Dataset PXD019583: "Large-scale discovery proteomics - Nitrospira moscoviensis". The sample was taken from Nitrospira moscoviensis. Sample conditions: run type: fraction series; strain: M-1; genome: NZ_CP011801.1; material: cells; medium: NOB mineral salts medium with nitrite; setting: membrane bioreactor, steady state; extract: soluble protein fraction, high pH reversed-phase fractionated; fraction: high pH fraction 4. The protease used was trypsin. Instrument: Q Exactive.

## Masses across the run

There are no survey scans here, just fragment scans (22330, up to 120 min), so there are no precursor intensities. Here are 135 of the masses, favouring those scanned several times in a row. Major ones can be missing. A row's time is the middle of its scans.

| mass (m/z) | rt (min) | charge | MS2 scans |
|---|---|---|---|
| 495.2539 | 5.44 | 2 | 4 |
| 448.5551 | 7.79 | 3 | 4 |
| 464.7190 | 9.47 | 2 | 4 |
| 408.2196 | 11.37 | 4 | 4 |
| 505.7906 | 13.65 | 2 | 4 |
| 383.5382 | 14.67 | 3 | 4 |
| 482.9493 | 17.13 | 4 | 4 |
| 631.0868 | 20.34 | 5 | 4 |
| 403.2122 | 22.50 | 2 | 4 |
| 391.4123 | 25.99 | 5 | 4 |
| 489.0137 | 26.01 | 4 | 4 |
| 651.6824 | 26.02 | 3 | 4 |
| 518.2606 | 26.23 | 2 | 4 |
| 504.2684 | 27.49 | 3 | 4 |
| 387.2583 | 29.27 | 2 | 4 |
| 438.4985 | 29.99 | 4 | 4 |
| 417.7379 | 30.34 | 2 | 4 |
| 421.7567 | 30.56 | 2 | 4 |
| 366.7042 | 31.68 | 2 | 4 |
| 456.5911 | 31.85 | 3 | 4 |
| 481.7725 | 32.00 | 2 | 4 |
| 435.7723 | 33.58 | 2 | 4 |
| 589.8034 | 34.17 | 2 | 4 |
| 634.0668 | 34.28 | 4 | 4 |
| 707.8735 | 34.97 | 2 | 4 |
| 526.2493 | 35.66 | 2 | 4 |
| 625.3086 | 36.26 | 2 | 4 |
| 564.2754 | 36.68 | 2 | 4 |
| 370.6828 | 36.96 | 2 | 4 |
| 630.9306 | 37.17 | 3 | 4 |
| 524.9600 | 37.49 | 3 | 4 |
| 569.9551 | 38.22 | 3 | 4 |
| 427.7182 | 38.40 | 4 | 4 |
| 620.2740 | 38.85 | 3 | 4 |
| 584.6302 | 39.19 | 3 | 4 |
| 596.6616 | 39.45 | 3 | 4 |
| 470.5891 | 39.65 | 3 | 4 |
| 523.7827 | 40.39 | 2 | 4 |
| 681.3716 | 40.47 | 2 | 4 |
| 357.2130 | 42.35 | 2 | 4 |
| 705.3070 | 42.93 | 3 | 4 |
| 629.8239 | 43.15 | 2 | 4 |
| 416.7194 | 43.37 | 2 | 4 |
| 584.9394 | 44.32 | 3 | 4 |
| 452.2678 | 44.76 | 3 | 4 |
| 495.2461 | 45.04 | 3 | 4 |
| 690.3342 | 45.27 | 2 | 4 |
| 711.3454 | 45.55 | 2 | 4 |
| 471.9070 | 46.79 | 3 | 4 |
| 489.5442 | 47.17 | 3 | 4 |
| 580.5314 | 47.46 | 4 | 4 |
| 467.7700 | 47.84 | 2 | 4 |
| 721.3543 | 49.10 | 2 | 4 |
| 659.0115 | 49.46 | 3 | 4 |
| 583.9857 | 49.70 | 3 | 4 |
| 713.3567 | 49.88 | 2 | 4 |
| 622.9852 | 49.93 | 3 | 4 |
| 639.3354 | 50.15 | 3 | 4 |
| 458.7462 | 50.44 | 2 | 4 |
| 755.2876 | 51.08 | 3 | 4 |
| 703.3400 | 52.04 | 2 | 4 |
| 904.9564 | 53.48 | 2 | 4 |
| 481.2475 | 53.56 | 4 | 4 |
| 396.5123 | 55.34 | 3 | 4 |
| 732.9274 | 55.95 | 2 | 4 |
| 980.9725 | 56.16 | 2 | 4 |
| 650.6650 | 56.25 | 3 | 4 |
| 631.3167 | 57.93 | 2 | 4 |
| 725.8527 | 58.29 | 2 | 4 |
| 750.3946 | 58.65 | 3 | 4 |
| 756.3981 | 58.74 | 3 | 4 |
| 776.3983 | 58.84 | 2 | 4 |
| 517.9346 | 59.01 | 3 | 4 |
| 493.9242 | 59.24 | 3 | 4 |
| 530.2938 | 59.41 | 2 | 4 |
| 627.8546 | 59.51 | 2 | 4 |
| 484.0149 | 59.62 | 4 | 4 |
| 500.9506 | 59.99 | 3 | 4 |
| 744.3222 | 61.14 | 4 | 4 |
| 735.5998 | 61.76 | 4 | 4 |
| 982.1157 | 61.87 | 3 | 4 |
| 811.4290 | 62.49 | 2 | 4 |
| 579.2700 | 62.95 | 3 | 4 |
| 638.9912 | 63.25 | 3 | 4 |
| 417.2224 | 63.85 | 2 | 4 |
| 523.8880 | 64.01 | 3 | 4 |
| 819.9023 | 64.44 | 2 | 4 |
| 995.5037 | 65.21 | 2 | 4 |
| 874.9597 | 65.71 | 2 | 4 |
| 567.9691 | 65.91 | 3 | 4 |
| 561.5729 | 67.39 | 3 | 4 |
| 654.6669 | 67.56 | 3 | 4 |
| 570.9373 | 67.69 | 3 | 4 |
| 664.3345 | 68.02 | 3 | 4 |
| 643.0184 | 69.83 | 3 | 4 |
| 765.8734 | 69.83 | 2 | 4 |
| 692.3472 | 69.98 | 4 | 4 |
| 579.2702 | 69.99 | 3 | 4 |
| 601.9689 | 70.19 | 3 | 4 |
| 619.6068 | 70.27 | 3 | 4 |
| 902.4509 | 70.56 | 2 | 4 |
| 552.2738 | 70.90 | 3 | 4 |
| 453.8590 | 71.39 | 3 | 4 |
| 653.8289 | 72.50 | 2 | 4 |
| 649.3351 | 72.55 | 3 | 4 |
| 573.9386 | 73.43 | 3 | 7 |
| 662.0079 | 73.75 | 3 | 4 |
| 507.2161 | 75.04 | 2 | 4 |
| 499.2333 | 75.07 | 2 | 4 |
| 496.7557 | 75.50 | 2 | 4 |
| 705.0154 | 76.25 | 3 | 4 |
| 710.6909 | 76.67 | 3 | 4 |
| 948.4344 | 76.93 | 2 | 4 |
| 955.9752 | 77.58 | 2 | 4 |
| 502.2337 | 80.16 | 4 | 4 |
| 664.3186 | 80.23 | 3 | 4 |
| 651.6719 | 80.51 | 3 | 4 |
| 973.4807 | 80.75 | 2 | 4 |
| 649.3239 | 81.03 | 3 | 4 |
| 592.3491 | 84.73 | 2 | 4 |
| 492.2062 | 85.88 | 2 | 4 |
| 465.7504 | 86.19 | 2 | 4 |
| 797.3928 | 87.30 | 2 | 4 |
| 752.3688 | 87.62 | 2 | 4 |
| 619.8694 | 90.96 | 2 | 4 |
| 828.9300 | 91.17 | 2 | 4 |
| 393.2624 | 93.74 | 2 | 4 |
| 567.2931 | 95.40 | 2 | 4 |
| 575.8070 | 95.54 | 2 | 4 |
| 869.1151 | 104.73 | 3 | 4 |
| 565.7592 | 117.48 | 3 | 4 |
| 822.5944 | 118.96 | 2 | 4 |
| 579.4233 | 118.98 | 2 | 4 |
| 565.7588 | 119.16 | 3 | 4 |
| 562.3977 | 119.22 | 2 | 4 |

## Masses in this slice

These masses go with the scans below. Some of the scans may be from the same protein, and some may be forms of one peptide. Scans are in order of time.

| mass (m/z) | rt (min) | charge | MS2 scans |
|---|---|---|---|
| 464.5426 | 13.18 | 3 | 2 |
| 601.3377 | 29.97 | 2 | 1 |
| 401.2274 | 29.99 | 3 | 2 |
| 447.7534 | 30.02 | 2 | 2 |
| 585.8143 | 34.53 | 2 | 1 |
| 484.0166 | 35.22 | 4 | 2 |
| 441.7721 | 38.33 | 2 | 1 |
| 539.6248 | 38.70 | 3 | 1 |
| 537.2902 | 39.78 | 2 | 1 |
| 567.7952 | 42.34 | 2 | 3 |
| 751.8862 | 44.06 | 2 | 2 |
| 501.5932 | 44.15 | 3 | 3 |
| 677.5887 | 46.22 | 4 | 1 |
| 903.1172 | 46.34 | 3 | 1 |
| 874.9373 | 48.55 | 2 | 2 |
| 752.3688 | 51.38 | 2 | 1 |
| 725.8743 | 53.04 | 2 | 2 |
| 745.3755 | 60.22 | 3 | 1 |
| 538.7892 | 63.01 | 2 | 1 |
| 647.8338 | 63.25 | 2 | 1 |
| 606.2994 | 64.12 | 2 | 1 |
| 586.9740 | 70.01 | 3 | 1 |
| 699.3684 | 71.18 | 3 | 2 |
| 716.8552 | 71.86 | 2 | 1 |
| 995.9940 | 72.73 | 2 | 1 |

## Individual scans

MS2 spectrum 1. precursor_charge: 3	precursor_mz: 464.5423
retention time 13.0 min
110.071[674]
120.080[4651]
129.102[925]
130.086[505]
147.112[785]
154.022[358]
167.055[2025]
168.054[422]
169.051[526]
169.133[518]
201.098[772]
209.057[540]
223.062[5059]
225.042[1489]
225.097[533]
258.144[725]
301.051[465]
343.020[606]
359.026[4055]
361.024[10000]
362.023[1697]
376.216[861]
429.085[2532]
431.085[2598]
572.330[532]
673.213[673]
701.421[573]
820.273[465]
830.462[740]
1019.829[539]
Best candidate: FC[+57.0215]SHC[+57.0215]GAPVTQK, 0.90
Protein: Putative Nudix hydrolase, MutT family (NITMOv2_2319, A0A0K2GCZ2)
Peak labels: Imm-F at 120.080; y1-H2O at 129.102; y3 at 376.216; y1 at 147.112; y2-NH3 at 258.144; Imm-H at 110.071; y5 at 572.330; y1-NH3 at 130.086; b7 at 820.273

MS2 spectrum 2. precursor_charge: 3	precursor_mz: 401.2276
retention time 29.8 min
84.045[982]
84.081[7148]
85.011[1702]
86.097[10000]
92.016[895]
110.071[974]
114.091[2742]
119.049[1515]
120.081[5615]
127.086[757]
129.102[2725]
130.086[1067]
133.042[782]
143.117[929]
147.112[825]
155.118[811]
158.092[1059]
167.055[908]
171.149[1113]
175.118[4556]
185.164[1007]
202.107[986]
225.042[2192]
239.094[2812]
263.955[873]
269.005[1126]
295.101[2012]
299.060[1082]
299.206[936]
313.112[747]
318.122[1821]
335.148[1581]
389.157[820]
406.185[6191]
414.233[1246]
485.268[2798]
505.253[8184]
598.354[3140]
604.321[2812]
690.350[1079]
Best candidate: KAVDALVVAC[+57.0215]R, 0.99
Protein: HEAT repeat domain-containing protein (NITMOv2_4500, A0A0K2GJ22)
Peak labels: Imm-L/I at 86.097; y4 at 505.253; Imm-K-NH3 at 84.081; y3 at 406.185; y1 at 175.118; b6 at 598.354; y5 at 604.321; b5 at 485.268; y2-NH3 at 318.122; y2 at 335.148; b4 at 414.233; y1-NH3 at 158.092; b3 at 299.206; y3-NH3 at 389.157; Imm-C(cam) at 133.042

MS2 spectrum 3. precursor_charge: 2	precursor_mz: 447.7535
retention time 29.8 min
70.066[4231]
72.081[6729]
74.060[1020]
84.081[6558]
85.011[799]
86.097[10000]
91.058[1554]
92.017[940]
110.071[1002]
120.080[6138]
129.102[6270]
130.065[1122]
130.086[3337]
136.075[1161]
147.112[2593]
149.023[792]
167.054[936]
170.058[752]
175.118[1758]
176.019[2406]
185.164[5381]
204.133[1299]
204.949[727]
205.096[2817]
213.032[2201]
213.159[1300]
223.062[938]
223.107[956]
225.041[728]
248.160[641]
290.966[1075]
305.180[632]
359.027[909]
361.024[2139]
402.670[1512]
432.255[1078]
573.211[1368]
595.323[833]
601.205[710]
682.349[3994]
Best candidate: VLSYASVR, 0.99
Protein: HEAT repeat domain-containing protein (NITMOv2_4500, A0A0K2GJ22)
Peak labels: Imm-L/I at 86.097; Imm-V at 72.081; a2 at 185.164; y6 at 682.349; y1 at 175.118; b2 at 213.159; Imm-Y at 136.075; y4 at 432.255; y5 at 595.323

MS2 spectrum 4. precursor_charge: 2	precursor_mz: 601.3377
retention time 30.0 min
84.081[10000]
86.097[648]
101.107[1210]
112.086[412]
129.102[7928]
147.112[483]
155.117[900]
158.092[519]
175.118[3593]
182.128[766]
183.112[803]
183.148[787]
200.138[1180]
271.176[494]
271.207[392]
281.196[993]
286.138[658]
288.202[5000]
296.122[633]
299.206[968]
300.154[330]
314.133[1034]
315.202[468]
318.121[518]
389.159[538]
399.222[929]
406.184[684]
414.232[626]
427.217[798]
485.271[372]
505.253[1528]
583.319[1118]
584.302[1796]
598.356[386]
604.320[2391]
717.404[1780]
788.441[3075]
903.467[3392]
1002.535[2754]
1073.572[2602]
Same neutral mass as scan 2, in a different charge state and at about the same time. Recurring here: scan 2's b3, b4, b5, b6, y1, y3, y4 and y5.
Best candidate: KAVDALVVAC[+57.0215]R, 0.99
Protein: HEAT repeat domain-containing protein (NITMOv2_4500, A0A0K2GJ22)
Peak labels: Imm-K-NH3 at 84.081; y1 at 175.118; y8 at 903.467; y7 at 788.441; y9 at 1002.535; y10 at 1073.572; y5 at 604.320; y6 at 717.404; y4 at 505.253; a1 at 101.107; b2 at 200.138; b3-H2O at 281.196; b3 at 299.206; internal VDAL at 399.222; b2-NH3 at 183.112; b2-H2O at 182.128; y3 at 406.184; internal AVD at 286.138; Imm-L/I at 86.097; b4 at 414.232; y3-NH3 at 389.159; y1-NH3 at 158.092; y2-NH3 at 318.121; Imm-R-NH3 at 112.086; b6 at 598.356; b5 at 485.271; internal DAL at 300.154

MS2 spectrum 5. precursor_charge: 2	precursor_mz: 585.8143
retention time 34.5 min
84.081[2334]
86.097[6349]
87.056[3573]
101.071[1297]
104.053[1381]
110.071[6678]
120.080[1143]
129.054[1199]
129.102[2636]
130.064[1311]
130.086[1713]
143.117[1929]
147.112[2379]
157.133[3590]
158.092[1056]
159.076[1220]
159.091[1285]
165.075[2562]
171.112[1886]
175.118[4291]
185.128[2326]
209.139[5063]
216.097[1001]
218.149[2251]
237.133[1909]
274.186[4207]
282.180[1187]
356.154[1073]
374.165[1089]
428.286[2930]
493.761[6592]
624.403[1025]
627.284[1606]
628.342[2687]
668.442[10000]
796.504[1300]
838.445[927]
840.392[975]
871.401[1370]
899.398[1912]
Best candidate: HVENFVNLAK, 0.99
Protein: Peptidyl-prolyl cis-trans isomerase (ppiC, A0A0K2GG93)
Peak labels: Imm-H at 110.071; Imm-L/I at 86.097; a2 at 209.139; Imm-N at 87.056; y1-H2O at 129.102; y1 at 147.112; Imm-K-NH3 at 84.081; y2 at 218.149; b2 at 237.133; y1-NH3 at 130.086; b5 at 627.284; Imm-F at 120.080; b7 at 840.392

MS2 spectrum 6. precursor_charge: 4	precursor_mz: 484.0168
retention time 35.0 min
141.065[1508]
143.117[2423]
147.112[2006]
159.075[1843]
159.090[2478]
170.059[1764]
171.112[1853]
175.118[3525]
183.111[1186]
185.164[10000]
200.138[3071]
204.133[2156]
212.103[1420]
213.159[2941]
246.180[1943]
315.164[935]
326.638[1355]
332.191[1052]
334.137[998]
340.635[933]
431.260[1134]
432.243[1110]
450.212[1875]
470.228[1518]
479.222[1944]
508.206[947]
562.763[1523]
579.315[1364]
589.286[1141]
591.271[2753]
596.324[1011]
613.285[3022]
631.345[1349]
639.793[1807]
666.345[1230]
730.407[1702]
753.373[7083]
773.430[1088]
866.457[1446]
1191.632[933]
Best candidate: VAGTADVKPGHGIVAEVQGK, 0.90
Protein: Dioxygenase, ferredoxin subunit (NITMOv2_2064, A0A0K2GC00)
Peak labels: a3 at 200.138; a2 at 143.117; y2 at 204.133; y1 at 147.112; b2 at 171.112; y7 at 730.407; y6 at 631.345; y4 at 431.260; y3 at 332.191; y12++ at 596.324; y3-NH3 at 315.164; y12 at 1191.632

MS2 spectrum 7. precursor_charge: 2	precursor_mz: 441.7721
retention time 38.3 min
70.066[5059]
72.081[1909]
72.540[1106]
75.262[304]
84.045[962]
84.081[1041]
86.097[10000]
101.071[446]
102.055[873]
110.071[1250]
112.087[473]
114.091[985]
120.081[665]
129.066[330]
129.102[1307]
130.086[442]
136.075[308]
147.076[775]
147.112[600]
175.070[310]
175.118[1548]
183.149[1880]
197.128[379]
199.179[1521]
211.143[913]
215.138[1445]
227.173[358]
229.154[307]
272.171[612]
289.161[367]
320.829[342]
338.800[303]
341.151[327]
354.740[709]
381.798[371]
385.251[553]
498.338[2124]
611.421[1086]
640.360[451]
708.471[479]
Best candidate: SSPLIIPR, 0.99
Protein: Ribosomal protein uS12 methylthiotransferase RimO (rimO, A0A0K2G721)
Peak labels: Imm-L/I at 86.097; Imm-P at 70.066; y4 at 498.338; internal PL-CO at 183.149; y1 at 175.118; internal LI-CO at 199.179; y5 at 611.421; internal PL at 211.143; a2 at 147.076; y6++ at 354.740; y2 at 272.171; y3 at 385.251; y6 at 708.471; Imm-R-NH3 at 112.087; internal LI at 227.173; b2 at 175.070

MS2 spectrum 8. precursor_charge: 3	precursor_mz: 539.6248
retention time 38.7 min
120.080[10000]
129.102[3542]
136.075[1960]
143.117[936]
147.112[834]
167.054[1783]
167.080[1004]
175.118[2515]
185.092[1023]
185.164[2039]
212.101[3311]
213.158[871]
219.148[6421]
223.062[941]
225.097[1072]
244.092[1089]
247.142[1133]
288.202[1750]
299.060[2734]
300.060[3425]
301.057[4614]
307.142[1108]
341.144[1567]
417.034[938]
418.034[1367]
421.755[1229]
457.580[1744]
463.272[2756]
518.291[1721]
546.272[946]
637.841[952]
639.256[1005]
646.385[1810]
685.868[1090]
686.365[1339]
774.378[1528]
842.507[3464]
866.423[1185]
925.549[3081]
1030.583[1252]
Best candidate: FVPNESTPVKTELR, 0.99
Protein: Uncharacterized protein (NITMOv2_4834, A0A0K2GKQ2)
Peak labels: Imm-F at 120.080; a2 at 219.148; y7 at 842.507; internal PN at 212.101; y8-H2O at 925.549; y8-H2O++ at 463.272; y1 at 175.118; y5 at 646.385; y2 at 288.202; y12+++ at 457.580; y4 at 518.291; internal PNE at 341.144; y12++ M+1 at 686.365; y9 at 1030.583; y7++ at 421.755; b2 at 247.142; y12++ at 685.868; internal NE at 244.092

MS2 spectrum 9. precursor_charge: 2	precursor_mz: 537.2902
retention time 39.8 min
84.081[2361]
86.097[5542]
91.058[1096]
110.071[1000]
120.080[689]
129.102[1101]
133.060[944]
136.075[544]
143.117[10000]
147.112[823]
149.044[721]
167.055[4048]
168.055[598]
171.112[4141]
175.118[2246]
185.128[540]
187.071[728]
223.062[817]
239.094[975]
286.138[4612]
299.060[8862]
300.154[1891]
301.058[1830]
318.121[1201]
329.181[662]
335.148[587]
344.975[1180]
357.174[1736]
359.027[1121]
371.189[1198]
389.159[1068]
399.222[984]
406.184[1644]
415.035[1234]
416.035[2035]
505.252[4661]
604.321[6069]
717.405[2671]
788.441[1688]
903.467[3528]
Compared with scan 4, the neutral mass is about 128.10 Da lighter. Shared peaks include that scan's y1, y3, y4, y5, y6, y7 and y8. Shifted by that mass: that scan's b3 to 171.112 (b2 here), b4 to 286.138 (b3 here), b5 to 357.174 (b4 here).
Best candidate: AVDALVVAC[+57.0215]R, 0.99
Protein: HEAT repeat domain-containing protein (NITMOv2_4500, A0A0K2GJ22)
Peak labels: a2 at 143.117; y5 at 604.321; Imm-L/I at 86.097; y4 at 505.252; b3 at 286.138; b2 at 171.112; y8 at 903.467; y6 at 717.405; y1 at 175.118; internal DAL at 300.154; b4 at 357.174; y7 at 788.441; y3 at 406.184; y2-NH3 at 318.121; y3-NH3 at 389.159; internal VDAL at 399.222; internal DA at 187.071; a4 at 329.181; y2 at 335.148; internal AL at 185.128

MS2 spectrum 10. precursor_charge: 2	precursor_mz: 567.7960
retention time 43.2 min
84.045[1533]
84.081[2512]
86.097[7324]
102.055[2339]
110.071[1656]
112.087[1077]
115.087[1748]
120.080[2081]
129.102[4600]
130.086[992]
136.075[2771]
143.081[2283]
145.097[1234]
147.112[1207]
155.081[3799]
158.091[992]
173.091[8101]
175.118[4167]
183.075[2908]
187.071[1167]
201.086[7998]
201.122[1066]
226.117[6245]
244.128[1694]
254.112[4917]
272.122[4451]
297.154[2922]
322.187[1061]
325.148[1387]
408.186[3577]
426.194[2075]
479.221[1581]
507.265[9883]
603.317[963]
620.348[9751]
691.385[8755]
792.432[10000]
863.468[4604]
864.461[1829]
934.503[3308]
Best candidate: EAAATALGQFR, 0.99
Protein: HEAT repeat domain-containing protein (NITMOv2_4500, A0A0K2GJ22)
Peak labels: y7 at 792.432; y4 at 507.265; y5 at 620.348; y6 at 691.385; a2 at 173.091; b2 at 201.086; Imm-L/I at 86.097; b3-H2O at 254.112; y8 at 863.468; b3 at 272.122; y1 at 175.118; y9 at 934.503; b2-H2O at 183.075; a1 at 102.055; internal AA at 143.081; Imm-F at 120.080; b5-H2O at 426.194; internal AA-CO at 115.087; a3 at 244.128; Imm-E-H2O at 84.045; b4-H2O at 325.148; Imm-R-NH3 at 112.087; y2 at 322.187; y1-NH3 at 158.091; y5-NH3 at 603.317

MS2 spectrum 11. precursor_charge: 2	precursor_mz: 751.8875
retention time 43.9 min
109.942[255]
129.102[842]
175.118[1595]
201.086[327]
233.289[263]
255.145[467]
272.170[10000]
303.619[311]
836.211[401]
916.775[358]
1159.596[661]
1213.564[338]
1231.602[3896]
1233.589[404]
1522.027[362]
Best candidate: EAAATALGQFRDPR, 0.60; alternatively something unlisted, 0.40
Protein: HEAT repeat domain-containing protein (NITMOv2_4500, A0A0K2GJ22), if the peptide is right
Peak labels: y2 at 272.170; b12 at 1231.602; y1 at 175.118; y2-NH3 at 255.145; b2 at 201.086

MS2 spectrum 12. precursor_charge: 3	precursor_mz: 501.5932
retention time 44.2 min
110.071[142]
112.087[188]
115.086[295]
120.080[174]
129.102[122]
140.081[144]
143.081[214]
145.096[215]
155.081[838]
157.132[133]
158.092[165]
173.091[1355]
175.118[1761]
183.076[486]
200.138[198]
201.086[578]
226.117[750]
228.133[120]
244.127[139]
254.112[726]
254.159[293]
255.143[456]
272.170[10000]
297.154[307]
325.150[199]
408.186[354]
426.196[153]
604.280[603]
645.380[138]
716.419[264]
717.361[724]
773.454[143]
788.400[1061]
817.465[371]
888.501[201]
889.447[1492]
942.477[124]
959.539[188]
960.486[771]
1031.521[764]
Best candidate: EAAATALGQFRDPR, 0.90
Protein: HEAT repeat domain-containing protein (NITMOv2_4500, A0A0K2GJ22)
Peak labels: y2 at 272.170; y1 at 175.118; a2 at 173.091; b10 at 960.486; b3-H2O at 254.112; b2 at 201.086; b2-H2O at 183.076; y2-NH3 at 255.143; internal AA-CO at 115.086; y2-H2O at 254.159; internal AA at 143.081; b4-H2O at 325.150; Imm-R-NH3 at 112.087; Imm-F at 120.080; y1-NH3 at 158.092; b5-H2O at 426.196; a3 at 244.127; b10-H2O at 942.477

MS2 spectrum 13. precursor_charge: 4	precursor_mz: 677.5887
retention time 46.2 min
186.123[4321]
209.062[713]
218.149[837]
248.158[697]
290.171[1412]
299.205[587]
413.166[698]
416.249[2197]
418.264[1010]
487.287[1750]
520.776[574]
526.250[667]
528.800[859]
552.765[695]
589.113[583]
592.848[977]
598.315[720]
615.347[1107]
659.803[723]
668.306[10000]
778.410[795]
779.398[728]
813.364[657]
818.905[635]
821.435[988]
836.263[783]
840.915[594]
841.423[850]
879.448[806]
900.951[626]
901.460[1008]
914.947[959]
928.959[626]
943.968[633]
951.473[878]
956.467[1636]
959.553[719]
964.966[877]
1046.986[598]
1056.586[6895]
Best candidate: VSPREDESQLNRPATFTYQAPATK selected as M+1, 0.90
Protein: Uncharacterized protein (NITMOv2_4834, A0A0K2GKQ2)
Peak labels: y4 at 416.249; y5 at 487.287; b17-NH3++ at 956.467; y6 at 615.347; b17++ at 964.966; b15++ M+1 at 841.423; y8 at 879.448; y7 at 778.410; y6-NH3 at 598.315; y2 at 248.158; b7 at 813.364; b15++ at 840.915

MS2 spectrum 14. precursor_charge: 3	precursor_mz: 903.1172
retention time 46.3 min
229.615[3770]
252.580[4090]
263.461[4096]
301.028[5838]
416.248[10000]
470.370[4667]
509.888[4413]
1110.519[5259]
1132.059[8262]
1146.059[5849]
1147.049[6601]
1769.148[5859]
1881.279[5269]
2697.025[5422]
Best candidate: VSPREDESQLNRPATFTYQAPATK selected as M+1, 0.60; alternatively something unlisted, 0.40
Protein: Uncharacterized protein (NITMOv2_4834, A0A0K2GKQ2), if the peptide is right
Peak labels: y4 at 416.248; b20++ at 1146.059; b19++ at 1110.519

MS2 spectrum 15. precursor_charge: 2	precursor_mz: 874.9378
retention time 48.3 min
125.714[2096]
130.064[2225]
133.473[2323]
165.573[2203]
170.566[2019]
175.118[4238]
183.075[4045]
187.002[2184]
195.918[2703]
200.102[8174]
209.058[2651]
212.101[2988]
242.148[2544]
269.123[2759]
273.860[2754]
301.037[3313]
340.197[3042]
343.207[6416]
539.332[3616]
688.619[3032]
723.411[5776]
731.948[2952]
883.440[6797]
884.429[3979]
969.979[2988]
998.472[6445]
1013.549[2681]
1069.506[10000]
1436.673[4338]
Best candidate: AQLGPNVADC[+57.0215]PSPVPAR, 0.99
Protein: Uncharacterized protein (NITMOv2_4834, A0A0K2GKQ2)
Peak labels: y10 at 1069.506; b2 at 200.102; y8 at 883.440; y9 at 998.472; y3 at 343.207; y7 at 723.411; y14 at 1436.673; y1 at 175.118; b2-NH3 at 183.075; y5 at 539.332; internal PN at 212.101; internal GPN at 269.123; internal QL at 242.148

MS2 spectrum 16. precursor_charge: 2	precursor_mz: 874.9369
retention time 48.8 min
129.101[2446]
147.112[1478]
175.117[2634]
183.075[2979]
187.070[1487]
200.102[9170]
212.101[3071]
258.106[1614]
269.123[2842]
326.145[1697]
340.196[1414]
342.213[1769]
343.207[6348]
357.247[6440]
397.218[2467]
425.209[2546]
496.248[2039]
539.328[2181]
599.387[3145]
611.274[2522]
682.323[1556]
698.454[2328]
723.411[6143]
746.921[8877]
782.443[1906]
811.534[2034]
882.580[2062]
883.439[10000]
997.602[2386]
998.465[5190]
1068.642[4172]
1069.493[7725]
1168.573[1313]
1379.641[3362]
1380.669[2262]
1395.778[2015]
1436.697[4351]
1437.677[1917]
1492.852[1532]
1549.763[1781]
Same precursor as scan 15 and at about the same time. Shared peaks include scan 15's y1, y3, y5, y7, y8, y9, y10 and y14.
Best candidate: AQLGPNVADC[+57.0215]PSPVPAR, 0.99
Protein: Uncharacterized protein (NITMOv2_4834, A0A0K2GKQ2)
Peak labels: y8 at 883.439; b2 at 200.102; y10 at 1069.493; y3 at 343.207; y7 at 723.411; y9 at 998.465; y14 at 1436.697; internal PN at 212.101; b2-NH3 at 183.075; internal GPN at 269.123; y1 at 175.117; y5 at 539.328; y15 at 1549.763; internal AD at 187.070; y11 at 1168.573

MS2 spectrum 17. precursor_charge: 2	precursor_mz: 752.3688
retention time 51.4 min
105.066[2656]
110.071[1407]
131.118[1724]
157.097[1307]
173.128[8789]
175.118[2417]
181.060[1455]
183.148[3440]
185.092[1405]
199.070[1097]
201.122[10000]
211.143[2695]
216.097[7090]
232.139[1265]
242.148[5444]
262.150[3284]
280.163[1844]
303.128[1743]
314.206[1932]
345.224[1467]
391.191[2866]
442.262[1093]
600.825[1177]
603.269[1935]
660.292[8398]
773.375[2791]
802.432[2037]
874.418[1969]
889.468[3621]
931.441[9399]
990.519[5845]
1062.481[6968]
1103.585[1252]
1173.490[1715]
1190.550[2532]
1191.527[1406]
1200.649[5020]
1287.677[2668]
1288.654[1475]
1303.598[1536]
Best candidate: TVIQMGTIGPDESR, 0.90
Protein: 3-hydroxyacid dehydrogenase (NITMOv2_4821, A0A0K2GK06)
Peak labels: b2 at 201.122; y9 at 931.441; a2 at 173.128; y6 at 660.292; y10 at 1062.481; internal IQ at 242.148; y2 at 262.150; y3 at 391.191; y7 at 773.375; y11 at 1190.550; y1 at 175.118; y8 at 874.418; y5 at 603.269; b3 at 314.206; b4 at 442.262

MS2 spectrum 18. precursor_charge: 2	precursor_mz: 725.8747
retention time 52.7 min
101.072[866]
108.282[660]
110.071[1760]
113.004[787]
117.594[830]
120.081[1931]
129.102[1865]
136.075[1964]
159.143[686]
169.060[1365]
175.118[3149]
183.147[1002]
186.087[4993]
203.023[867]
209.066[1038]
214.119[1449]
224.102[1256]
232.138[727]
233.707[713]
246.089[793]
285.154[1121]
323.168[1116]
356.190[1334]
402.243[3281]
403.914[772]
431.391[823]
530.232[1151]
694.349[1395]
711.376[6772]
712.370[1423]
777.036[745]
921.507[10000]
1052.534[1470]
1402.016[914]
Best candidate: GQVNMPIPPDAVGR, 0.99
Protein: Uncharacterized protein (NITMOv2_4834, A0A0K2GKQ2)
Peak labels: y9 at 921.507; y7 at 711.376; b2 at 186.087; y4 at 402.243; y1 at 175.118; y10 at 1052.534; internal VN at 214.119; y7-NH3 at 694.349; b2-NH3 at 169.060; y7++ at 356.190; b5 at 530.232; b3 at 285.154; internal NM at 246.089; y2 at 232.138

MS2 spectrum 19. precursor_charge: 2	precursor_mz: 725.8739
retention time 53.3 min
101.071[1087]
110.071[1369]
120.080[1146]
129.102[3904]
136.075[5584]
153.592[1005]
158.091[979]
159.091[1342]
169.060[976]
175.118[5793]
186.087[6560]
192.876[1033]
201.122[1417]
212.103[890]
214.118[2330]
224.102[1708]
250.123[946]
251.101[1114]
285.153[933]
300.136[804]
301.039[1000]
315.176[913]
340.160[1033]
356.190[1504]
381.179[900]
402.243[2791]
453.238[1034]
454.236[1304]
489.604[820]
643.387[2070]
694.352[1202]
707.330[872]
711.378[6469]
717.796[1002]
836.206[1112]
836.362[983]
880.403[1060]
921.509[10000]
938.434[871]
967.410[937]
The same precursor as scan 18. Shared peaks include scan 18's b2, b3, y1, y4, y7, y7++ and y9.
Best candidate: GQVNMPIPPDAVGR, 0.90
Protein: Uncharacterized protein (NITMOv2_4834, A0A0K2GKQ2)
Peak labels: y9 at 921.509; b2 at 186.087; y7 at 711.378; y1 at 175.118; y4 at 402.243; internal VN at 214.118; y7++ at 356.190; y7-NH3 at 694.352; Imm-Q at 101.071; a2 at 158.091; b2-NH3 at 169.060; b3 at 285.153

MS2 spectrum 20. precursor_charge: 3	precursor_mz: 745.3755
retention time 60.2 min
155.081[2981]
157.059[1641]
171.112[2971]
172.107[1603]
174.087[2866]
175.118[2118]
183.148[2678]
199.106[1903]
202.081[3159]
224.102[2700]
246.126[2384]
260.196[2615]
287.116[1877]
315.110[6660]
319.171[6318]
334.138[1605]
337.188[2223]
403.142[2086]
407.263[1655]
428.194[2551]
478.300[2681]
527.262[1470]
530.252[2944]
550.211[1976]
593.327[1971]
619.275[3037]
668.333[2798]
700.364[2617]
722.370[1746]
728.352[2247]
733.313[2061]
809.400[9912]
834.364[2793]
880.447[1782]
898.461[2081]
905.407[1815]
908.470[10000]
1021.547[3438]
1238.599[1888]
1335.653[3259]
Best candidate: GIKQEGSPTPGC[+57.0215]IVSEDAFIK selected as M+1, 0.99
Protein: HEAT repeat domain-containing protein (NITMOv2_4500, A0A0K2GJ22)
Peak labels: y8 at 908.470; y7 at 809.400; internal PGC[+57.0215] at 315.110; y9 at 1021.547; y12 at 1335.653; internal PG at 155.081; b2 at 171.112; y12++ at 668.333; y4 at 478.300; b7 at 700.364; y2 at 260.196; internal PGC[+57.0215]I at 428.194; internal SEDA at 403.142; b9 at 898.461; y5 at 593.327; internal PT at 199.106; y11 at 1238.599; b18-NH3++ at 905.407; b9-H2O at 880.447; y6 at 722.370; y3 at 407.263; internal DAF at 334.138; internal PGC[+57.0215]IV at 527.262

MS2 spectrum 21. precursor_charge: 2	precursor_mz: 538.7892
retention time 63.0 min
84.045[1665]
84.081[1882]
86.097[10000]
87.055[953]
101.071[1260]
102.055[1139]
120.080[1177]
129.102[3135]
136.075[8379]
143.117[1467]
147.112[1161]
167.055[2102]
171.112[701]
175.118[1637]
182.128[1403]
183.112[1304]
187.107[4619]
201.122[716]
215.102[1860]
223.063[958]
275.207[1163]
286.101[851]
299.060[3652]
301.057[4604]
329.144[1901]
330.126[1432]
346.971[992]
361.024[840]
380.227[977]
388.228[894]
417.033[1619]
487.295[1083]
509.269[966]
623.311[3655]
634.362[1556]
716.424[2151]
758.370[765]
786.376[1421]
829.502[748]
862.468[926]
Best candidate: DVDLFVAAAR, 0.99
Protein: 3-hydroxyacid dehydrogenase (NITMOv2_4821, A0A0K2GK06)
Peak labels: Imm-L/I at 86.097; a2 at 187.107; b2 at 215.102; y1 at 175.118; y6 at 634.362; b3 at 330.126; Imm-F at 120.080; y5 at 487.295; y8 at 862.468; y4 at 388.228

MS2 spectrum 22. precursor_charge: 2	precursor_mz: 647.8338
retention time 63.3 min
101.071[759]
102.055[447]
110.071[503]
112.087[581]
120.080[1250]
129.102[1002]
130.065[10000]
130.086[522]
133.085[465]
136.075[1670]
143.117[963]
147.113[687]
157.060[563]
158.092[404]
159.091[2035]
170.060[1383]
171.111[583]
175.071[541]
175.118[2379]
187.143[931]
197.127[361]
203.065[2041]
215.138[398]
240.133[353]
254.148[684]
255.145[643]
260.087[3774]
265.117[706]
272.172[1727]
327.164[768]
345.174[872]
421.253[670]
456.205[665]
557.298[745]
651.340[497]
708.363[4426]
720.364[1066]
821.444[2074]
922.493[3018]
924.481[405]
Best candidate: SDGLTIGTEFVR, 0.99
Protein: NADH:ubiquinone reductase (non-electrogenic) (ndh, A0A0K2GB79)
Peak labels: y6 at 708.363; b3 at 260.087; y8 at 922.493; y1 at 175.118; y7 at 821.444; b2 at 203.065; Imm-F at 120.080; internal GL-CO at 143.117; internal LT-CO at 187.143; y3 at 421.253; b5-H2O at 456.205; internal GL at 171.111; Imm-R-NH3 at 112.087; a2 at 175.071; y5 at 651.340; Imm-E at 102.055; y1-NH3 at 158.092; internal LT at 215.138; internal LT-H2O at 197.127

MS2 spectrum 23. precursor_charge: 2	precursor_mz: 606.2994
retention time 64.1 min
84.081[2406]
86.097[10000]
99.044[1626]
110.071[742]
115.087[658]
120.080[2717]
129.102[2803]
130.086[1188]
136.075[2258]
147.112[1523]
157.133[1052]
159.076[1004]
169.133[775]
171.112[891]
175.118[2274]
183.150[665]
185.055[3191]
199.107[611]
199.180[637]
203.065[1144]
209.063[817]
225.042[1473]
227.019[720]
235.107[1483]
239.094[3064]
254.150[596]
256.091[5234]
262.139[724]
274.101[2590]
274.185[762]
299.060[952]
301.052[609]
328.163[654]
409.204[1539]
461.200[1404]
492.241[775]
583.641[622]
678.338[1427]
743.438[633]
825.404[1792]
Best candidate: DSALFAPTFDK, 0.99
Protein: 3-hydroxyacid dehydrogenase (NITMOv2_4821, A0A0K2GK06)
Peak labels: Imm-L/I at 86.097; b3-H2O at 256.091; b2-H2O at 185.055; y1-H2O at 129.102; Imm-F at 120.080; b3 at 274.101; Imm-K-NH3 at 84.081; y7 at 825.404; y3 at 409.204; y1 at 147.112; y6 at 678.338; internal PTFD at 461.200; y1-NH3 at 130.086; b2 at 203.065; internal SA at 159.076; internal PT-CO at 171.112; y4-H2O at 492.241; y2 at 262.139; internal PT at 199.107

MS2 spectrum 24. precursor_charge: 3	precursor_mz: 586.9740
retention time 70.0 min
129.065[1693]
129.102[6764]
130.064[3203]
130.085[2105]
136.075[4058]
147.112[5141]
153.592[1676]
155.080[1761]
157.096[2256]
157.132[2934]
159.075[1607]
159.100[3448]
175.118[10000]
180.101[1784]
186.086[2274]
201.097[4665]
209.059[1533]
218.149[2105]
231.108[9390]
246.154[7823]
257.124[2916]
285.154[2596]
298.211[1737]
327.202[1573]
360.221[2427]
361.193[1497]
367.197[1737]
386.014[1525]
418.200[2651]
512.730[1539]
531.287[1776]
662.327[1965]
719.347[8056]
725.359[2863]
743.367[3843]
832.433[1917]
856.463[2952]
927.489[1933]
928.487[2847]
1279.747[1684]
Best candidate: AVREDATIALGMIGDAR, 0.99
Protein: HEAT repeat domain-containing protein (NITMOv2_4500, A0A0K2GJ22)
Peak labels: y1 at 175.118; y7 at 719.347; y2 at 246.154; b7 at 743.367; b7-H2O at 725.359; y4 at 418.200; y6 at 662.327; b9 at 927.489; y8 at 832.433; y5 at 531.287; internal IAL at 298.211

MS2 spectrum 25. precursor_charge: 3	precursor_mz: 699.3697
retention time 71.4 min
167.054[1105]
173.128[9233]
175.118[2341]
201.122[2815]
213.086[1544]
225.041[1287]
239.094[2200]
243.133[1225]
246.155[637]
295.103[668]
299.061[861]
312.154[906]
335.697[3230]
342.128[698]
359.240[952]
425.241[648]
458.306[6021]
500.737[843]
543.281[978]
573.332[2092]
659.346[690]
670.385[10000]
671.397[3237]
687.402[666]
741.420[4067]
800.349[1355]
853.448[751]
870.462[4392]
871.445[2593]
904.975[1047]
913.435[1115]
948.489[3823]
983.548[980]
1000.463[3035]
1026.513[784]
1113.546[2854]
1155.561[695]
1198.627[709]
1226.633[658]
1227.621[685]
Best candidate: SLSSQRPDELLEAPDVLAR, 0.99
Protein: Lipoprotein (NITMOv2_1444, A0A0K2GA76)
Peak labels: y6 at 670.385; a2 at 173.128; y4 at 458.306; y8 at 870.462; y7 at 741.420; y17++ at 948.489; y6++ at 335.697; b9 at 1000.463; b10 at 1113.546; b2 at 201.122; y1 at 175.118; y5 at 573.332; internal PD at 213.086; internal EL at 243.133; y16++ at 904.975; y9 at 983.548; y3 at 359.240; internal PDV at 312.154; b9++ at 500.737; internal PDE at 342.128; b6 at 659.346; b11 at 1226.633; internal PDVL at 425.241; y2 at 246.155

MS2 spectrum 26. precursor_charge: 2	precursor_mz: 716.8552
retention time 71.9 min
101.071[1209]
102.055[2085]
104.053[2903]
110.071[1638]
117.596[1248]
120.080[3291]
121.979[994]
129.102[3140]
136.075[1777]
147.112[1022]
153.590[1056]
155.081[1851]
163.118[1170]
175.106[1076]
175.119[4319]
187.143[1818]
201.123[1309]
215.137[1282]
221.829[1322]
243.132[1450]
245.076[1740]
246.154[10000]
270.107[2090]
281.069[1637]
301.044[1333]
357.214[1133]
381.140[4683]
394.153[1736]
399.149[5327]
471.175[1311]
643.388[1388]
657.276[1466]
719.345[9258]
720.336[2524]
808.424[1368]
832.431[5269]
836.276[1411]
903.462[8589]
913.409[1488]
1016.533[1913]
Relative to scan 24, this peptide measures about 326.20 Da lighter. Shared peaks include scan 24's y1, y2, y7 and y8.
Best candidate: EDATIALGMIGDAR, 0.90
Protein: HEAT repeat domain-containing protein (NITMOv2_4500, A0A0K2GJ22)
Peak labels: y2 at 246.154; y7 at 719.345; y9 at 903.462; b4-H2O at 399.149; y8 at 832.431; y1 at 175.119; Imm-M at 104.053; a1 at 102.055; internal TI-CO at 187.143; b2 at 245.076; internal TI at 215.137

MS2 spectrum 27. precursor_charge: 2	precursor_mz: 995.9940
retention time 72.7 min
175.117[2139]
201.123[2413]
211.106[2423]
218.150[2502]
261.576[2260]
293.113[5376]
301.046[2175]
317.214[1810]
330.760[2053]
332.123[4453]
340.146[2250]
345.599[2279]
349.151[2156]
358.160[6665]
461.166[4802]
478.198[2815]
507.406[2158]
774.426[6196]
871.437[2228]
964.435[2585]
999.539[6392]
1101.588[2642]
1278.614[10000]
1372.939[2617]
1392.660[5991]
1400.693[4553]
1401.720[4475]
Best candidate: QGYEIGGWTPVANSDVVAK, 0.90
Protein: Uncharacterized protein (NITMOv2_4834, A0A0K2GKQ2)
Peak labels: y10 at 999.539; b4-NH3 at 461.166; y14 at 1400.693; b3-NH3 at 332.123; b4 at 478.198; y2 at 218.150; y2-NH3 at 201.123; b3 at 349.151; y3 at 317.214

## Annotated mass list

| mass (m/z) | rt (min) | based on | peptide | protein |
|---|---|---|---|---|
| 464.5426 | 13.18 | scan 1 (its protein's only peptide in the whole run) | FC[+57.0215]SHC[+57.0215]GAPVTQK | Putative Nudix hydrolase, MutT family (A0A0K2GCZ2) (rests on one peptide) |
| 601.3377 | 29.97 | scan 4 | KAVDALVVAC[+57.0215]R | HEAT repeat domain-containing protein (A0A0K2GJ22) |
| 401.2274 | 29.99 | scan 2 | KAVDALVVAC[+57.0215]R | HEAT repeat domain-containing protein (A0A0K2GJ22) |
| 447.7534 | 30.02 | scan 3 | VLSYASVR | HEAT repeat domain-containing protein (A0A0K2GJ22) |
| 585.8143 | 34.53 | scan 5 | HVENFVNLAK | ppiC |
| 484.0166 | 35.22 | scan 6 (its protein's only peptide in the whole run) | VAGTADVKPGHGIVAEVQGK | Dioxygenase, ferredoxin subunit (A0A0K2GC00) (rests on one peptide) |
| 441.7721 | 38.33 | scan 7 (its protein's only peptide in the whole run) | SSPLIIPR | rimO (rests on one peptide) |
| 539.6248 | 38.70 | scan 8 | FVPNESTPVKTELR | Uncharacterized protein (A0A0K2GKQ2) |
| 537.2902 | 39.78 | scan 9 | AVDALVVAC[+57.0215]R | HEAT repeat domain-containing protein (A0A0K2GJ22) |
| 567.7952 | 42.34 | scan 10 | EAAATALGQFR | HEAT repeat domain-containing protein (A0A0K2GJ22) |
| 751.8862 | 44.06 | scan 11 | EAAATALGQFRDPR (uncertain) | HEAT repeat domain-containing protein (A0A0K2GJ22), if the peptide is right |
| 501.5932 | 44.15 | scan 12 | EAAATALGQFRDPR | HEAT repeat domain-containing protein (A0A0K2GJ22) |
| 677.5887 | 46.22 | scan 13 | VSPREDESQLNRPATFTYQAPATK selected as M+1 | Uncharacterized protein (A0A0K2GKQ2) |
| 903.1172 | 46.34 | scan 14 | VSPREDESQLNRPATFTYQAPATK selected as M+1 (uncertain) | Uncharacterized protein (A0A0K2GKQ2), if the peptide is right |
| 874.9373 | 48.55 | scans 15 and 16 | AQLGPNVADC[+57.0215]PSPVPAR | Uncharacterized protein (A0A0K2GKQ2) |
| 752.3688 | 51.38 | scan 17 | TVIQMGTIGPDESR | 3-hydroxyacid dehydrogenase (A0A0K2GK06) |
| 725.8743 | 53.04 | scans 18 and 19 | GQVNMPIPPDAVGR | Uncharacterized protein (A0A0K2GKQ2) |
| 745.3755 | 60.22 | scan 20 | GIKQEGSPTPGC[+57.0215]IVSEDAFIK selected as M+1 | HEAT repeat domain-containing protein (A0A0K2GJ22) |
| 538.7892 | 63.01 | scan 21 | DVDLFVAAAR | 3-hydroxyacid dehydrogenase (A0A0K2GK06) |
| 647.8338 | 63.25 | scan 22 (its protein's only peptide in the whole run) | SDGLTIGTEFVR | ndh (rests on one peptide) |
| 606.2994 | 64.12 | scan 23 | DSALFAPTFDK | 3-hydroxyacid dehydrogenase (A0A0K2GK06) |
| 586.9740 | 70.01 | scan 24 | AVREDATIALGMIGDAR | HEAT repeat domain-containing protein (A0A0K2GJ22) |
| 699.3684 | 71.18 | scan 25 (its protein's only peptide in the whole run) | SLSSQRPDELLEAPDVLAR | Lipoprotein (A0A0K2GA76) (rests on one peptide) |
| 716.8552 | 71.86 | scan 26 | EDATIALGMIGDAR | HEAT repeat domain-containing protein (A0A0K2GJ22) |
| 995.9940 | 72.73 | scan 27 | QGYEIGGWTPVANSDVVAK | Uncharacterized protein (A0A0K2GKQ2) |

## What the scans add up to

- Scans 2, 3, 4, 9, 10, 12, 20, 24 and 26: 8 peptides of HEAT repeat domain-containing protein (NITMOv2_4500, A0A0K2GJ22). These scans cover residues 126-136, 244-260, 302-336 and 388-395 of its 454 residues. Scan 11 may belong here too.
- Scans 8, 13, 15, 16, 18, 19 and 27: 5 peptides of Uncharacterized protein (NITMOv2_4834, A0A0K2GKQ2). These scans cover residues 148-164, 208-221, 415-428, 454-477 and 671-689 of its 725 residues. Scan 14 may belong here too.
- Scans 17, 21 and 23: 3 peptides of 3-hydroxyacid dehydrogenase (NITMOv2_4821, A0A0K2GK06). These scans cover residues 87-100, 205-215 and 238-247 of its 289 residues.